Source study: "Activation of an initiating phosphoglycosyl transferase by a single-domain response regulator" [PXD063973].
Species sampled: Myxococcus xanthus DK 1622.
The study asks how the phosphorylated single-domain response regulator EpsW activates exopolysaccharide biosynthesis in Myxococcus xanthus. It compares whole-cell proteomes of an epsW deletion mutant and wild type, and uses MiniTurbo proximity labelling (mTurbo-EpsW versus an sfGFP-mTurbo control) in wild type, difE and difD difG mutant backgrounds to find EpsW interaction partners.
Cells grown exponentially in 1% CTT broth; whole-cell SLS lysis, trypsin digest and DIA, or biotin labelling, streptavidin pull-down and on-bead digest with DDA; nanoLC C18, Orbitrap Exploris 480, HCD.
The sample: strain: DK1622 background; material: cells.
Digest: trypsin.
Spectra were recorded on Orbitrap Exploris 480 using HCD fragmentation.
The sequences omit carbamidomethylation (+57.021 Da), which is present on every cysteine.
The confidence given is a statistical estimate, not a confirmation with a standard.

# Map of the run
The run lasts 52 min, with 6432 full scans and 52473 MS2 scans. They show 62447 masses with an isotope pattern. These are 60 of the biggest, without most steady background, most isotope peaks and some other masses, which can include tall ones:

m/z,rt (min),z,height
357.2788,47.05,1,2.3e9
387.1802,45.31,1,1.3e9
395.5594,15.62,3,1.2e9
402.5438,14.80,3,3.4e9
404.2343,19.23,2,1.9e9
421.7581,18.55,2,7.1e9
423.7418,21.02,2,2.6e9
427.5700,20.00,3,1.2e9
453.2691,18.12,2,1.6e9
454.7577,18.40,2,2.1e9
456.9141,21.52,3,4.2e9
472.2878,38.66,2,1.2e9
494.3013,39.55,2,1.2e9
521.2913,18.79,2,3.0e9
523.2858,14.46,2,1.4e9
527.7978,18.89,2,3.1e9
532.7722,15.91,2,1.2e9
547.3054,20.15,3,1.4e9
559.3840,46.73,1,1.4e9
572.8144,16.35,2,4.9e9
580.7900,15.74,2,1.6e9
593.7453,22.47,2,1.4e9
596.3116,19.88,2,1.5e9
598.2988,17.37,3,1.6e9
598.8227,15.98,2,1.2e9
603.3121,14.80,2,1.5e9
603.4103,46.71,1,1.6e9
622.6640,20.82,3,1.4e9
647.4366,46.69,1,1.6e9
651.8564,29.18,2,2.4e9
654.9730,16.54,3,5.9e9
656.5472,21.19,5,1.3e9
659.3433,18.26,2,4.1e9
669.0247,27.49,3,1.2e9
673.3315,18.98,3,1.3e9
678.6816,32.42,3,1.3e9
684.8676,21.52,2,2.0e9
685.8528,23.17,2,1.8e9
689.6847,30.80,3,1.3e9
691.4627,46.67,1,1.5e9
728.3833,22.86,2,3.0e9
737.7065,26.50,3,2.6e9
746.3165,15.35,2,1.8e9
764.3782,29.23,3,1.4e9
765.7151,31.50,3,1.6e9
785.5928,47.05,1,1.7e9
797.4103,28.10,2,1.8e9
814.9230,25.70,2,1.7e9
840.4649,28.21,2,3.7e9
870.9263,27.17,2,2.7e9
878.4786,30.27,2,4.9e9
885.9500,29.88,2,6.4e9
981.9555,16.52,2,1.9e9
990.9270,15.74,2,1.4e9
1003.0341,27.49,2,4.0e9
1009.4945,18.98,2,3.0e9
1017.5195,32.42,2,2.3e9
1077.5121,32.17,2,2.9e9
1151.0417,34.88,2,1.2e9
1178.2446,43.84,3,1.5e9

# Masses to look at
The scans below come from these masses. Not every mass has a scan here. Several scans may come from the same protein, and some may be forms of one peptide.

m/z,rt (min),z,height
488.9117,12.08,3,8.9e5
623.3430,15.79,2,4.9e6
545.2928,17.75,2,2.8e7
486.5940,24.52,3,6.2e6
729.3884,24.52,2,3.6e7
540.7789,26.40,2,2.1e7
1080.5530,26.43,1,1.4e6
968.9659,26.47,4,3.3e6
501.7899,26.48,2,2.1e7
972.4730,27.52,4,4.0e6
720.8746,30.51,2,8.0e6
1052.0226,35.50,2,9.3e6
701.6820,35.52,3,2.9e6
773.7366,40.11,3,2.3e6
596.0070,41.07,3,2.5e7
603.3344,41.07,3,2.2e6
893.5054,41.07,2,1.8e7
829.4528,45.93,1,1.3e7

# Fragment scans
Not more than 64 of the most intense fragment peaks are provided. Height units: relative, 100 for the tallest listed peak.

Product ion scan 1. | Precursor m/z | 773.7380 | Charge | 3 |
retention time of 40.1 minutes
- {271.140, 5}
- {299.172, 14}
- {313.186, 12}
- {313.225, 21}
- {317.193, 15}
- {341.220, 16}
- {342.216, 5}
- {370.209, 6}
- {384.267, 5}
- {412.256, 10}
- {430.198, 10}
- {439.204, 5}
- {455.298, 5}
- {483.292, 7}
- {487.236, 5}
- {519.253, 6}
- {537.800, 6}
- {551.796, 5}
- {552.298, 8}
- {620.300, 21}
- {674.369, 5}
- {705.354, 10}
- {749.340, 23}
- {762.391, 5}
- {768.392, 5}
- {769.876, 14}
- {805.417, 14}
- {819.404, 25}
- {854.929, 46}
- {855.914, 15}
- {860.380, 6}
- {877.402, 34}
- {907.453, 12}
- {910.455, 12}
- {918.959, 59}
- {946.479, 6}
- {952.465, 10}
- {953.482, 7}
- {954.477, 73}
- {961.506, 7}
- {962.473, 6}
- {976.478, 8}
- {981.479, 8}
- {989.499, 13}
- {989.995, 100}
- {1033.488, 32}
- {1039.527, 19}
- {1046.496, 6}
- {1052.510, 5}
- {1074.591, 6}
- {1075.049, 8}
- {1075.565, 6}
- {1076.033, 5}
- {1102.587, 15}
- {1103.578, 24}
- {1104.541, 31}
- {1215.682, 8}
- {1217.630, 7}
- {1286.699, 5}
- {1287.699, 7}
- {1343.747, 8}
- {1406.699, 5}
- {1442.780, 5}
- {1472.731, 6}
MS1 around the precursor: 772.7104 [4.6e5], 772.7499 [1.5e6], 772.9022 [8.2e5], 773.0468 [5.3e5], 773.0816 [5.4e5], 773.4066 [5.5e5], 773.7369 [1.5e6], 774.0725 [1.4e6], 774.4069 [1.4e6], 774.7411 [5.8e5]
Peak annotations: y_3+ +AAR = 317.193, y_5+ +SD = 519.253, y_6+ +T = 620.300, y_7+ +E = 749.340, y_8+ +Q = 877.402, y_8++ = 439.204, y_9+ +V = 976.478, y_10+ +G = 1033.488, y_11+ +A = 1104.541, y_12+ +L = 1217.630, y_15++ +E[+21.9819]GI = 769.876, y_16++ +V = 819.404, y_17++ +A = 854.929, y_18++ +Q = 918.959, y_19++ +A = 954.477, y_20++ +A = 989.995, y_21++ +V = 1039.527, y_22++ +A = 1075.049, y_23++ +G = 1103.578, b_4+ = 341.220, b_5+ +A = 412.256, b_6+ +A = 483.292, b_11+ = 989.499, b_12+ +I = 1102.587, b_13+ +L = 1215.682, b_14+ +A = 1286.699, b_15+ +G = 1343.747, b_16+ +V = 1442.780, y_8-NH3+ = 860.380, y_8-H2O++ = 430.198, y_18-NH3++ = 910.455, y_20-NH3++ = 981.479, a_4+ = 313.225, a_6+ = 455.298, a_11+ = 961.506, a_12+ = 1074.591, int(AAQ) = 271.140, int(QAV) = 299.172, int(AVAA) = 313.186, int(VAAQ) = 370.209, b_14+ iso1 = 1287.699
Peptide call: LGAVAAQAVEGILAGVQETSDAAR, carrying a sodium ion in place of a proton (+21.982 Da) at an undetermined site
Est. probability: 90%

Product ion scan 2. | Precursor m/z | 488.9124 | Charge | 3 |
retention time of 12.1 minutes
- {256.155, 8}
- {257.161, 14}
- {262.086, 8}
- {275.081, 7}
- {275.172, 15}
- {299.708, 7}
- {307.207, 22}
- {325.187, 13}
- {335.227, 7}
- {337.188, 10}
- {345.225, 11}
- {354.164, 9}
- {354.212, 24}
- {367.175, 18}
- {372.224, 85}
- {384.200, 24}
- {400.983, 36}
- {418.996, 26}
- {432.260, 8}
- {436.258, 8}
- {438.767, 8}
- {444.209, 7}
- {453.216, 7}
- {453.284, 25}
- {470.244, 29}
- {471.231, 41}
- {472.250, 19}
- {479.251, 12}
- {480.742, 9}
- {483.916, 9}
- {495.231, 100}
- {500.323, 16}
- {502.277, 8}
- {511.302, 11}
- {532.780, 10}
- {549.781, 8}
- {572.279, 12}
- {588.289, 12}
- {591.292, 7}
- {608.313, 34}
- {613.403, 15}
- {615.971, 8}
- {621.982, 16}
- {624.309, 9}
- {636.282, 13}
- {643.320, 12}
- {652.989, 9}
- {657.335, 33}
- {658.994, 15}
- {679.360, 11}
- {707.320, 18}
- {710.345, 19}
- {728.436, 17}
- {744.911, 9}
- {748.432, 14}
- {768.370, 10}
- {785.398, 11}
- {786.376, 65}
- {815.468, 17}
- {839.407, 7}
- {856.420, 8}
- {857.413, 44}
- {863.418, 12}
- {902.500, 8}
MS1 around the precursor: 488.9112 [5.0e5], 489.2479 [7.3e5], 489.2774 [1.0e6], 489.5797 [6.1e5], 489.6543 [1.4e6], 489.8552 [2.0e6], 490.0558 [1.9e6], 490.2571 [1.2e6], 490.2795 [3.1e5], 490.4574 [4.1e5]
Peak annotations: y_3+ +VAR = 345.225, y_4+ +S = 432.260, y_7+ +N[-17.0265]AG = 657.335, y_8+ +E = 786.376, y_9+ +A = 857.413, y_11++ +QI = 549.781, b_4+ = 367.175, b_5+ +Q = 495.231, b_6+ +I = 608.313, b_7+ +A = 679.360, b_9++ +EN[-17.0265] = 453.216, y_5-NH3+ = 472.250, y_8-H2O+ = 768.370, y_9-H2O+ = 839.407, b_6-NH3+ = 591.292, b_9-H2O++ = 444.209
Peptide call: HASAQIAEN[-17.0265]AGSVAR
Est. probability: 60%

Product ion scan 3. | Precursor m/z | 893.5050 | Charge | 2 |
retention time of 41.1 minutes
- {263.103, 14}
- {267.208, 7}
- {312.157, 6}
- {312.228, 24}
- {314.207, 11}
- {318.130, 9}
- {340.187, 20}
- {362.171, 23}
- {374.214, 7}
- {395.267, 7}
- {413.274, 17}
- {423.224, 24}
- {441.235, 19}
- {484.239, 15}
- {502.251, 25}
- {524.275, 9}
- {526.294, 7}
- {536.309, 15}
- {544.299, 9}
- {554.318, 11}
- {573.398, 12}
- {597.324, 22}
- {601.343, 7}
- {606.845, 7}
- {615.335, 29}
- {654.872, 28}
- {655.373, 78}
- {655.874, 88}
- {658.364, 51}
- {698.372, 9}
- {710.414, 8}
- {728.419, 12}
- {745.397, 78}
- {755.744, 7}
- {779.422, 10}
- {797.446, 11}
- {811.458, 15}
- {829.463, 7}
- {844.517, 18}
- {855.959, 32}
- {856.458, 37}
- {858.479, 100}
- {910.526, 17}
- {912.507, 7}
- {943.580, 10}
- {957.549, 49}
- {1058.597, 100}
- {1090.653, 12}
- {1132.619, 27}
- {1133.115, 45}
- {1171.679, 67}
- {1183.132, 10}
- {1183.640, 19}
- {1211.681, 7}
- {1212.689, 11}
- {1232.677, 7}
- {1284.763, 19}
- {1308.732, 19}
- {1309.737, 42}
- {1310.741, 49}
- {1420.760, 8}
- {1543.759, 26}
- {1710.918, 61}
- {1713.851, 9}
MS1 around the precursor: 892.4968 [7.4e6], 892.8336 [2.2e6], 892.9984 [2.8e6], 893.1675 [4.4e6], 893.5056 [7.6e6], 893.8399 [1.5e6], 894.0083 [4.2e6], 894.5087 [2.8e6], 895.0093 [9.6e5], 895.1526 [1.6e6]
Peak annotations: y_3+ +QAR = 374.214, y_5+ +NL = 601.343, y_6+ +G = 658.364, y_7+ +S = 745.397, y_8+ +L = 858.479, y_9+ +V = 957.549, y_10+ +T = 1058.597, y_11+ +L = 1171.679, y_12+ +L = 1284.763, b_5+ = 502.251, b_6+ +L = 615.335, b_7+ +L = 728.419, b_8+ +T = 829.463, b_5-H2O+ = 484.239, b_6-H2O+ = 597.324, b_7-H2O+ = 710.414, b_8-H2O+ = 811.458, b_9-H2O+ = 910.526, int(LTV) = 314.207, int(TDT) = 318.130
Peptide call: AITDTLLTVLSGNLQAR
Est. probability: 99%
Likely co-fragmented peptide: VLVTPELTIPGHDDVFVVGDLSLLK [z=3] - b_3+ = 312.228, b_4+ = 413.274, y_5+ = 573.398, y_8+ = 844.517, y_9+ = 943.580, y_10+ = 1090.653

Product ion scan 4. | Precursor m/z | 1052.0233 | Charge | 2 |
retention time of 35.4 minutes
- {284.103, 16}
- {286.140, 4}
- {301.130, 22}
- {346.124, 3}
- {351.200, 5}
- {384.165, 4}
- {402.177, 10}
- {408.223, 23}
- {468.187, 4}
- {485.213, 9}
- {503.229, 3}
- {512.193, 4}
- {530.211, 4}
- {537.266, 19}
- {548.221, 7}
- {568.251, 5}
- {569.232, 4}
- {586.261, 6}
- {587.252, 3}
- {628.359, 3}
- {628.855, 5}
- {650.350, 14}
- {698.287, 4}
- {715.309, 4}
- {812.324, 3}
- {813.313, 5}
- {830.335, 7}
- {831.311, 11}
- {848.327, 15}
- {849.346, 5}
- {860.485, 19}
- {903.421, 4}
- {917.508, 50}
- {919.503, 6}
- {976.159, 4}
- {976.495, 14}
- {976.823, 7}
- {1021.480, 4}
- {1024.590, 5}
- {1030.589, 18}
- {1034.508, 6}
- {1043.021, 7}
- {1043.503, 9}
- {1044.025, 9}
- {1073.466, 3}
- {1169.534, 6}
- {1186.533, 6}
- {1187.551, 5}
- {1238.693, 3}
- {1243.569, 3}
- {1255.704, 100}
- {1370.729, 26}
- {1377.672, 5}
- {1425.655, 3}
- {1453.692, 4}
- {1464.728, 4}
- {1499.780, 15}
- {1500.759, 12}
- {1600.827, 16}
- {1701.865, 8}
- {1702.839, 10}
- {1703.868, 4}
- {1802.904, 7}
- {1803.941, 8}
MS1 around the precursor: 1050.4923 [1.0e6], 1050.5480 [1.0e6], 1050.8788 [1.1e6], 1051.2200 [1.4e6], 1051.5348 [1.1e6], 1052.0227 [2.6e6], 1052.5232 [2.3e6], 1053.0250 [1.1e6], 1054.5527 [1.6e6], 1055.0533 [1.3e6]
Peak annotations: y_3+ +FGK = 351.200, y_4+ +G = 408.223, y_5+ +E = 537.266, y_6+ +L = 650.350, y_8+ +PL = 860.485, y_9+ +G = 917.508, y_10+ +L = 1030.589, y_12+ +PQ = 1255.704, y_12++ = 628.359, y_13+ +D = 1370.729, y_14+ +E = 1499.780, y_15+ +T = 1600.827, y_16+ +T = 1701.865, y_17+ +T = 1802.904, b_2+ +WN = 301.130, b_3+ +T = 402.177, b_4+ +T = 503.229, b_10+ = 1186.533, b_11+ +G = 1243.569, b_13+ +PL = 1453.692, b_2-NH3+ = 284.103, b_3-H2O+ = 384.165, b_4-H2O+ = 485.213, b_5-H2O+ = 586.261, b_5-NH3+ = 587.252, b_6-H2O+ = 715.309, b_7-H2O+ = 830.335, b_7-NH3+ = 831.311, prec-H2O++ = 1043.021, prec-NH3++ = 1043.503, int(TED) = 346.124, y_12++ iso1 = 628.855
Peptide call: WNTTTEDPQLGPLLEGFGK
Est. probability: 99%

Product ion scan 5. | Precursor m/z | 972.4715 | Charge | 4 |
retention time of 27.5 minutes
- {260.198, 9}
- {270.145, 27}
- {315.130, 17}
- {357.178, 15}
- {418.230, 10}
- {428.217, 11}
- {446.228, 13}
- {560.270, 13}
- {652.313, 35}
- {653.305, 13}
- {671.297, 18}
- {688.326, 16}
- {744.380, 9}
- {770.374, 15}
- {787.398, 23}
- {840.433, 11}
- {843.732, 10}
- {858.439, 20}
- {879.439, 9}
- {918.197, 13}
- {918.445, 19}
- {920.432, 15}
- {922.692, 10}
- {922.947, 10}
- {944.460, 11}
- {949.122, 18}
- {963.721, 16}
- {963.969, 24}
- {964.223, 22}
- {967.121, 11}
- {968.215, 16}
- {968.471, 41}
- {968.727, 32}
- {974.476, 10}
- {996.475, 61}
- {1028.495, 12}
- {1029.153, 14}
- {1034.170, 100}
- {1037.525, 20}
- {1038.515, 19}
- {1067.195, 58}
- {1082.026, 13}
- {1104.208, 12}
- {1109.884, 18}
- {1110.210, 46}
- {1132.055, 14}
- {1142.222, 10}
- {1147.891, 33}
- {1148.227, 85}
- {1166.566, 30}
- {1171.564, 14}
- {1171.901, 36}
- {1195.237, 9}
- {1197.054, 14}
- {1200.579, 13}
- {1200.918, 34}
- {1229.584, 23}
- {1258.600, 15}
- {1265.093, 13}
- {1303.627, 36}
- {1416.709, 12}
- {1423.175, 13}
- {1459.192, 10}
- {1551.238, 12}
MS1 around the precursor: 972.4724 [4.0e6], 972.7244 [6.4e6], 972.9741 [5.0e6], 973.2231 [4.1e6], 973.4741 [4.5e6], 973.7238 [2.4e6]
Peak annotations: y_2+ +LK = 260.198, y_9+ = 1037.525, y_10+ +E = 1166.566, y_11+ +H = 1303.627, y_11++ = 652.313, y_12+ +I = 1416.709, y_13++ +A = 744.380, y_16++ +QAA = 879.439, y_21++ = 1132.055, y_23++ +HE = 1265.093, y_23+++ = 843.732, y_26++ +STQ = 1423.175, y_26+++ = 949.122, y_28+++ +AA = 996.475, y_29+++ +L = 1034.170, y_30+++ +V = 1067.195, y_31+++ +Q = 1109.884, y_32+++ +N = 1147.891, y_33+++ +A = 1171.564, y_35+++ +SS = 1229.584, y_36+++ +S = 1258.600, b_5+ = 446.228, b_6+ +N = 560.270, b_7+ +Q = 688.326, b_8+ +V = 787.398, b_24++ = 1200.579, b_3-H2O+ = 270.145, b_4-H2O+ = 357.178, b_5-H2O+ = 428.217, b_7-NH3+ = 671.297, b_8-NH3+ = 770.374, a_5+ = 418.230, prec-NH3++++ = 968.215, prec-NH3++++ iso1 = 968.471, prec-NH3++++ iso2 = 968.727, y_31+++ iso1 = 1110.210, y_32+++ iso1 = 1148.227, y_33+++ iso1 = 1171.901
Peptide call: LSSSANQVLAASTQHETSSTEQAAAIHETTATMEE[+14.0157]LK
Est. probability: 40%
Runners-up: LSSSANQVLAASTQHETSSTEQAAAIHETTATME[+14.0157]ELK (40%)

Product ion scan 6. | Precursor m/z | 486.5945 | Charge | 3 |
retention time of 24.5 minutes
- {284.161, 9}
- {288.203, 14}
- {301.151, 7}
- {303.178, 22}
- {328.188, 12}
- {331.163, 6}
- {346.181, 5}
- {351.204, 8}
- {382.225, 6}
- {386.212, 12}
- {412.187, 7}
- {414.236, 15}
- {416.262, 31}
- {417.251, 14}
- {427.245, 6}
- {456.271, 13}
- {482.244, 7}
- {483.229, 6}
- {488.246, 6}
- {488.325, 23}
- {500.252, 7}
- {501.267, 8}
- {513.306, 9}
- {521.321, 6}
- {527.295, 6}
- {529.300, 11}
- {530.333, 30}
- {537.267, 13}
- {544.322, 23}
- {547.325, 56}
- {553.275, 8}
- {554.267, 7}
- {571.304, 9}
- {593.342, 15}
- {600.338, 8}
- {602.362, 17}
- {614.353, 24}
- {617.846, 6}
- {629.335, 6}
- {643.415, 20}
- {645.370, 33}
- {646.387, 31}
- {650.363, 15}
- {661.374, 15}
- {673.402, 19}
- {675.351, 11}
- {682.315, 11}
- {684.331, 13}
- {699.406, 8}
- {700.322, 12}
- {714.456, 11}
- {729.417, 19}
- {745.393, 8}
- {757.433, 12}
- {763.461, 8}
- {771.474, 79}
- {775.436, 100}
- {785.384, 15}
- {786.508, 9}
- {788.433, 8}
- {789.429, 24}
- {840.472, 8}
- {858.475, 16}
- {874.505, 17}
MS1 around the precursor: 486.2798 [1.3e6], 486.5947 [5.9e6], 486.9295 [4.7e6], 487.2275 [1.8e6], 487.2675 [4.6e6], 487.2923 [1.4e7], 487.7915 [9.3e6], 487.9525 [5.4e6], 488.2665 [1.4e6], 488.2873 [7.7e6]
Peak annotations: y_3+ +AGR = 303.178, y_4+ +L = 416.262, y_5+ +Q = 544.322, y_6+ +T = 645.370, b_3+ +QAT = 301.151, b_6+ +GAA = 500.252, b_8+ +AE = 700.322, y_5-NH3+ = 527.295, b_5-NH3+ = 412.187, b_7-H2O+ = 553.275, b_8-H2O+ = 682.315
Peptide call: QATGAAAELTQLAGR
Est. probability: 99%
Likely co-fragmented peptide: TTGALLELR [z=2] - y_2+ = 288.203, b_4+ = 331.163, y_4+ = 530.333, y_5+ = 643.415, y_6+ = 714.456, y_7+ = 771.474

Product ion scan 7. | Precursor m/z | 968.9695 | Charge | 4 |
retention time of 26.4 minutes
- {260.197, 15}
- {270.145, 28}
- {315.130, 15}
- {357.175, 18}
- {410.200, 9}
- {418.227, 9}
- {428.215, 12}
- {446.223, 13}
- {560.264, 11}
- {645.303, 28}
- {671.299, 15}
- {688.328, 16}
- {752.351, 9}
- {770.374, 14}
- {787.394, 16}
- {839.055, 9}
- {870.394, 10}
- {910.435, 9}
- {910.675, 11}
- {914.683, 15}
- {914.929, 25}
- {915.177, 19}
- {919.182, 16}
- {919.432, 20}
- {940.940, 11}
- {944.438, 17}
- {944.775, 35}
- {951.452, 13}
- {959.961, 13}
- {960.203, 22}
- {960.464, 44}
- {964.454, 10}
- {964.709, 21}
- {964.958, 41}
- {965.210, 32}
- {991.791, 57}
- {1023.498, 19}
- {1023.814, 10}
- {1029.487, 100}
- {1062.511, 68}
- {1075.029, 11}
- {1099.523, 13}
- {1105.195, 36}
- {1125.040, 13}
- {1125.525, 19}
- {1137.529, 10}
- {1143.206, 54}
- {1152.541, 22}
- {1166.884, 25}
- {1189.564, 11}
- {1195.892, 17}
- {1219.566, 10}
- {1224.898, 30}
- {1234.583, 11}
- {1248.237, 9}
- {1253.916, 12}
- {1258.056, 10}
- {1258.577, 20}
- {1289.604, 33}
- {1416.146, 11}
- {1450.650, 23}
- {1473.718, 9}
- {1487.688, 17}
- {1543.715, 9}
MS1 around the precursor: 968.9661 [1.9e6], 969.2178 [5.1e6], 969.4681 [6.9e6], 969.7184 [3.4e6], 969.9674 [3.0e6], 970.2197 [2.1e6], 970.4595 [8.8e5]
Peak annotations: y_2+ +LK = 260.197, y_9+ = 1023.498, y_10+ +E = 1152.541, y_11+ +H = 1289.604, y_11++ = 645.303, y_13+ +AI = 1473.718, y_21++ = 1125.040, y_22++ +E = 1189.564, y_23+++ +H = 839.055, y_26++ +STQ = 1416.146, y_26+++ = 944.438, y_28+++ +AA = 991.791, y_29++ +L = 1543.715, y_29+++ = 1029.487, y_30+++ +V = 1062.511, y_31+++ +Q = 1105.195, y_32+++ +N = 1143.206, y_33+++ +A = 1166.884, y_34+++ +S = 1195.892, y_35+++ +S = 1224.898, y_36+++ +S = 1253.916, b_5+ = 446.223, b_6+ +N = 560.264, b_7+ +Q = 688.328, b_8+ +V = 787.394, b_3-H2O+ = 270.145, b_4-H2O+ = 357.175, b_5-H2O+ = 428.215, b_7-NH3+ = 671.299, b_8-NH3+ = 770.374, a_5+ = 418.227, prec-H2O++++ = 964.454, prec-NH3++++ = 964.709, y_26+++ iso1 = 944.775, prec-NH3++++ iso1 = 964.958, prec-NH3++++ iso2 = 965.210
Peptide call: LSSSANQVLAASTQHETSSTEQAAAIHETTATMEELK
Est. probability: 99%

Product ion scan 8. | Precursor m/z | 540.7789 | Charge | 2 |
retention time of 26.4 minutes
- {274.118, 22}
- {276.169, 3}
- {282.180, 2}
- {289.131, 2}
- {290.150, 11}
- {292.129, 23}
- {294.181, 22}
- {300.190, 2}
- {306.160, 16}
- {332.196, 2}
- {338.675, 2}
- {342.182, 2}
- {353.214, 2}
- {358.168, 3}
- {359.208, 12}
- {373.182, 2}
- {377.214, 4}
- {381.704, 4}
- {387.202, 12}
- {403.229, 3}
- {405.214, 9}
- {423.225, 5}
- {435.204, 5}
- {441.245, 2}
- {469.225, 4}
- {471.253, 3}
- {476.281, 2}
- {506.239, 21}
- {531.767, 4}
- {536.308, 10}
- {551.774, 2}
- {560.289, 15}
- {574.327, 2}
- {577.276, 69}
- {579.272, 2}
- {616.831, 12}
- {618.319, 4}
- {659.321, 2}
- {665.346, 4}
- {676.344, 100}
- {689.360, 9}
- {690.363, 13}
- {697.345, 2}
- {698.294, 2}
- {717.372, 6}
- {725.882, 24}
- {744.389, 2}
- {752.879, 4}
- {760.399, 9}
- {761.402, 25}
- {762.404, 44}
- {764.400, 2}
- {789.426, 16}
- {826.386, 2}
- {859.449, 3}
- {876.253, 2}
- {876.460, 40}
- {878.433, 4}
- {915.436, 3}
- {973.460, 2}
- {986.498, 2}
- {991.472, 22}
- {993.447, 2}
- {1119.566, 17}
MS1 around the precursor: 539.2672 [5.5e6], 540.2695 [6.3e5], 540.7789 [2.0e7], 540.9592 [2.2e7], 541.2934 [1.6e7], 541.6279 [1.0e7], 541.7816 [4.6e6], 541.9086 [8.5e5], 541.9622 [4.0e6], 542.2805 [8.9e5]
Peak annotations: y_2+ +MR = 306.160, y_3+ +E = 435.204, y_4+ +A = 506.239, y_5+ +A = 577.276, y_6+ +V = 676.344, y_6++ = 338.675, y_7+ +I = 789.426, y_8+ +S = 876.460, b_3+ +GFS = 292.129, b_4+ +I = 405.214, y_2-NH3+ = 289.131, y_6-NH3+ = 659.321, b_3-H2O+ = 274.118, b_4-H2O+ = 387.202, int(SIV-H2O) = 282.180, int(SIV) = 300.190
Peptide call: GFSIVAAEMR
Est. probability: 90%
Runners-up: GFSLVAAEMR (5%)
Likely co-fragmented peptide: VAAFLKNDPELEFK [z=3] - y_2+ = 294.181, y_3+ = 423.225, y_4+ = 536.308, y_5+ = 665.346, y_6+ = 762.404, y_8+ = 991.472, y_9+ = 1119.566

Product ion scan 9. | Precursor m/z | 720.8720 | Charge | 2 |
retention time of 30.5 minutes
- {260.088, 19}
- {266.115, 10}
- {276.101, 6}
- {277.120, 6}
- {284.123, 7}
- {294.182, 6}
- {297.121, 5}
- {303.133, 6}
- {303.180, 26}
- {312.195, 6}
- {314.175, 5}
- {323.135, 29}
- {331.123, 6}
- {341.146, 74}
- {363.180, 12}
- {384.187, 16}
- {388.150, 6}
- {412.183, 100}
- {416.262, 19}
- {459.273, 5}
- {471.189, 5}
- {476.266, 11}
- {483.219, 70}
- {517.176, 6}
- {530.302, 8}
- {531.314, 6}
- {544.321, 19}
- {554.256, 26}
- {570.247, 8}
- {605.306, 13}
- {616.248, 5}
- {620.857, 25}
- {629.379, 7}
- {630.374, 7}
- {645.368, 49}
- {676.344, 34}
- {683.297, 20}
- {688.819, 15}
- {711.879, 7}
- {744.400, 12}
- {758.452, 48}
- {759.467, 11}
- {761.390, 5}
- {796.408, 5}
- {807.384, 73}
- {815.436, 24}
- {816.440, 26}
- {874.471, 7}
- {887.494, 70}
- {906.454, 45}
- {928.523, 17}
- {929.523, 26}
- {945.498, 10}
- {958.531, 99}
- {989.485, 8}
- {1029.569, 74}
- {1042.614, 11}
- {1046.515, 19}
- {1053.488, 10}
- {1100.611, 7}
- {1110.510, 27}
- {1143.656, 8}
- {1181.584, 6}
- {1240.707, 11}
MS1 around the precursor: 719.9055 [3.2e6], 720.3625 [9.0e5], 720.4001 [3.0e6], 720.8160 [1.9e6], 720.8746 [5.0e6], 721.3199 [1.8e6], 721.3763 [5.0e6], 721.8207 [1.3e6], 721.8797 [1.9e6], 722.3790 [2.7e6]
Relative to scan 6, the neutral mass is about 17.03 Da lighter. The peaks in common include that scan's y_3+, y_4+, y_5+ and y_6+. Shifted by that mass: that scan's b_3+ to 284.123, b_6+ to 483.219, b_8+ to 683.297.
Peak annotations: y_3+ +AGR = 303.180, y_4+ +L = 416.262, y_5+ +Q = 544.321, y_6+ +T = 645.368, y_7+ +L = 758.452, y_8+ +E = 887.494, y_9+ +A = 958.531, y_10+ +A = 1029.569, y_11+ +A = 1100.611, b_3+ +[-17.0265]-QAT = 284.123, b_4+ +G = 341.146, b_5+ +A = 412.183, b_6+ +A = 483.219, b_7+ +A = 554.256, b_8+ +E = 683.297, b_3-H2O+ = 266.115, b_4-H2O+ = 323.135, a_5+ = 384.187
Peptide call: [-17.0265]-QATGAAAELTQLAGR
Est. probability: 90%
Likely co-fragmented peptide: GSDAGM[+15.9949]VMAELMGR [z=2] - b_3+ = 260.088, b_4+ = 331.123, y_3+ = 363.180, y_4+ = 476.266, y_5+ = 605.306, y_6+ = 676.344, y_7+ = 807.384, y_8+ = 906.454, y_9+ = 1053.488, y_10+ = 1110.510

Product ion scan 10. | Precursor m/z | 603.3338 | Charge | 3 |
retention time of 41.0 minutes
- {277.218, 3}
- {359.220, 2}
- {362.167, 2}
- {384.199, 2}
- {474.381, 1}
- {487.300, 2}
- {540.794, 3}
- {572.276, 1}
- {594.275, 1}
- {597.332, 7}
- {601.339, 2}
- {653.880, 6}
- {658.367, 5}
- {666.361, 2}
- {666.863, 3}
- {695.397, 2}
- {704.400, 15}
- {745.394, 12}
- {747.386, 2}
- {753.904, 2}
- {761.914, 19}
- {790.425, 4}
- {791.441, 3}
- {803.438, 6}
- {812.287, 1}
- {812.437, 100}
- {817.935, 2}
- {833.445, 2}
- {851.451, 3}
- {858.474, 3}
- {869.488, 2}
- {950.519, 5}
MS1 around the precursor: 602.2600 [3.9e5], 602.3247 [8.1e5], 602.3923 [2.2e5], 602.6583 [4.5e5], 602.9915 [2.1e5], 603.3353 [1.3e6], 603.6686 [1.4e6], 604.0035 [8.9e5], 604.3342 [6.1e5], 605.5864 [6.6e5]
Peak annotations: nothing assigned
Peptide call: not identified

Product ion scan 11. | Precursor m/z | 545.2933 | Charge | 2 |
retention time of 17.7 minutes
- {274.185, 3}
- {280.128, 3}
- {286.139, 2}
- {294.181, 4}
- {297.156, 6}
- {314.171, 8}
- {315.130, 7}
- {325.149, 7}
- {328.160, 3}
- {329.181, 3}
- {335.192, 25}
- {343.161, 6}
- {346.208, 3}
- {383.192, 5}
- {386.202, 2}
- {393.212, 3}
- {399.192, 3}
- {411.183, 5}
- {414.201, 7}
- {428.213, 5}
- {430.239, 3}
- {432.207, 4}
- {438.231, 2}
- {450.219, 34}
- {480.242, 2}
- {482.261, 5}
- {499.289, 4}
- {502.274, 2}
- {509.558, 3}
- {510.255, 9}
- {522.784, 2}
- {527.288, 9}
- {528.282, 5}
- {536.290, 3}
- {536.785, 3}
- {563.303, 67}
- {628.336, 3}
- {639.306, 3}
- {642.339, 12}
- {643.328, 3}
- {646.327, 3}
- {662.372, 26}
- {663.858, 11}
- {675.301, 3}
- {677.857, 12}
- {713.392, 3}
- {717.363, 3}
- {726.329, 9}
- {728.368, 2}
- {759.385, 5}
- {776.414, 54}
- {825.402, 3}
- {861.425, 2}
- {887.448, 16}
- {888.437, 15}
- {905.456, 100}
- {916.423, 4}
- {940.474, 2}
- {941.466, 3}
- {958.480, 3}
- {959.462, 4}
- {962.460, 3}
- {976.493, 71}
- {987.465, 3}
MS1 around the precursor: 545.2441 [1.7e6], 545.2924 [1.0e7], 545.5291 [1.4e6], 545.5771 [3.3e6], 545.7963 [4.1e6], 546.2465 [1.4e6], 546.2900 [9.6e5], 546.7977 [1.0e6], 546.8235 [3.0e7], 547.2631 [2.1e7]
Peak annotations: y_3+ +STK = 335.192, y_4+ +D = 450.219, y_5+ +L = 563.303, y_6+ +V = 662.372, y_7+ +N = 776.414, y_8+ +E = 905.456, y_9+ +A = 976.493, b_3+ +LAE = 314.171, b_4+ +N = 428.213, y_4-H2O+ = 432.207, y_7-NH3+ = 759.385, y_8-H2O+ = 887.448, y_8-NH3+ = 888.437, y_9-H2O+ = 958.480, y_9-NH3+ = 959.462, y_9-NH3++ = 480.242, b_4-NH3+ = 411.183, b_5-NH3+ = 510.255, b_8-NH3+ = 825.402, prec-H2O++ = 536.290, prec-NH3++ = 536.785, int(AEN) = 315.130, int(ENV-H2O) = 325.149, int(ENV) = 343.161, int(AENV) = 414.201
Peptide call: LAENVLDSTK
Est. probability: 99%

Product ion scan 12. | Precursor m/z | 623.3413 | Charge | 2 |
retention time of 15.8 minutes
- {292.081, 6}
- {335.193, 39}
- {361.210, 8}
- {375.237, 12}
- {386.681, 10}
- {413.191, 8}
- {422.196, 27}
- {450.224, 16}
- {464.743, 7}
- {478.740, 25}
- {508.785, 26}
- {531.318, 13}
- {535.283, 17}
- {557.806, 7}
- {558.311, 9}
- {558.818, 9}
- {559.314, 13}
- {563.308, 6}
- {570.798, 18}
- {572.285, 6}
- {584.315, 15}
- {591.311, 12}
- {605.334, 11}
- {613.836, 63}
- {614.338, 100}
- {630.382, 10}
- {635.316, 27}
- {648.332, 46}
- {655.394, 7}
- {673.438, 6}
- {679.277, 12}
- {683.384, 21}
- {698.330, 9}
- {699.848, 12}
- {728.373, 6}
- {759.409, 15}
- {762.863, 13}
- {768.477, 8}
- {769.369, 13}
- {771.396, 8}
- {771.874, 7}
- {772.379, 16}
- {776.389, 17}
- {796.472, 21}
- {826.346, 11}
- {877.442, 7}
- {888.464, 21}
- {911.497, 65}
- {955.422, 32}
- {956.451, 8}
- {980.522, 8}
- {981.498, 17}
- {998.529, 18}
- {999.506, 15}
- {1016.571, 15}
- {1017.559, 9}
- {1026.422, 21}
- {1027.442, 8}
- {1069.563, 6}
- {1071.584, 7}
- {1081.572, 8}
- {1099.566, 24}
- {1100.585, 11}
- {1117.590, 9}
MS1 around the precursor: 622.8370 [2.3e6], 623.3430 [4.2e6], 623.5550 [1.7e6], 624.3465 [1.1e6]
Relative to scan 11, this peptide measures about 156.10 Da heavier. Shared peaks include scan 11's y_3+, y_4+ and y_5+. Shifted by that mass: scan 11's b_4+ to 584.315 (b_5+ here).
Peak annotations: y_3+ +STK = 335.193, y_4+ +D = 450.224, y_5+ +L = 563.308, b_5+ = 584.315, b_6+ +V = 683.384, b_7+ +L = 796.472, b_8+ +D = 911.497, b_9+ +S = 998.529, b_10+ +T = 1099.566, b_9-H2O+ = 980.522, b_9-NH3+ = 981.498, b_10-H2O+ = 1081.572, a_6+ = 655.394, a_7+ = 768.477, a_10+ = 1071.584, prec-H2O++ = 614.338
Peptide call: RLAENVLDSTK
Est. probability: 99%
Likely co-fragmented peptide: ERHPDHAILAEESGATQGTDSLR [z=4] - y_3+ = 375.237, y_5+ = 591.311, y_6+ = 648.332, y_7+ = 776.389, y_8+ = 877.442, b_9+ = 1069.563

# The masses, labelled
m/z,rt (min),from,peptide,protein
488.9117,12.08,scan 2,HASAQIAEN[-17.0265]AGSVAR (uncertain),"frzCD, if the peptide is right"
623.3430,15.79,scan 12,RLAENVLDSTK,frzCD
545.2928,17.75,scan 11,LAENVLDSTK,frzCD
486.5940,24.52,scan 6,QATGAAAELTQLAGR,frzCD
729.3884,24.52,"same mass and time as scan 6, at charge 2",QATGAAAELTQLAGR,frzCD
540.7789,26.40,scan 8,GFSIVAAEMR,frzCD
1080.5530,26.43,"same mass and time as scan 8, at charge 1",GFSIVAAEMR,frzCD
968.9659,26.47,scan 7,LSSSANQVLAASTQHETSSTEQAAAIHETTATMEELK,frzCD
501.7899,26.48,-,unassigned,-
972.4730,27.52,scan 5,LSSSANQVLAASTQHETSSTEQAAAIHETTATMEE[+14.0157]LK (only a guess),"frzCD, if the peptide is right"
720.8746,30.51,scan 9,[-17.0265]-QATGAAAELTQLAGR,frzCD
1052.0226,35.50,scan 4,WNTTTEDPQLGPLLEGFGK,frzCD
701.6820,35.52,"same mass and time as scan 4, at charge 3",WNTTTEDPQLGPLLEGFGK,frzCD
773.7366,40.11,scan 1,LGAVAAQAVEGILAGVQETSDAAR with a sodium ion in place of a proton (+21.982 Da) (unlocalised),frzCD
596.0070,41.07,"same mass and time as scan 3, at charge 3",AITDTLLTVLSGNLQAR,frzCD
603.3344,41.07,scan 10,unassigned,-
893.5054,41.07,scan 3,AITDTLLTVLSGNLQAR,frzCD
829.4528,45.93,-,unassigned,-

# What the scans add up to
- Scans 1, 3, 4, 6, 7, 8, 9, 11 and 12: 8 peptides of Frizzy aggregation protein FrzCD (frzCD, P43500). These scans cover residues 38-54, 111-129, 148-184, 280-300, 333-356 and 392-406 of its 417 residues. Scans 2 and 5 may belong here too.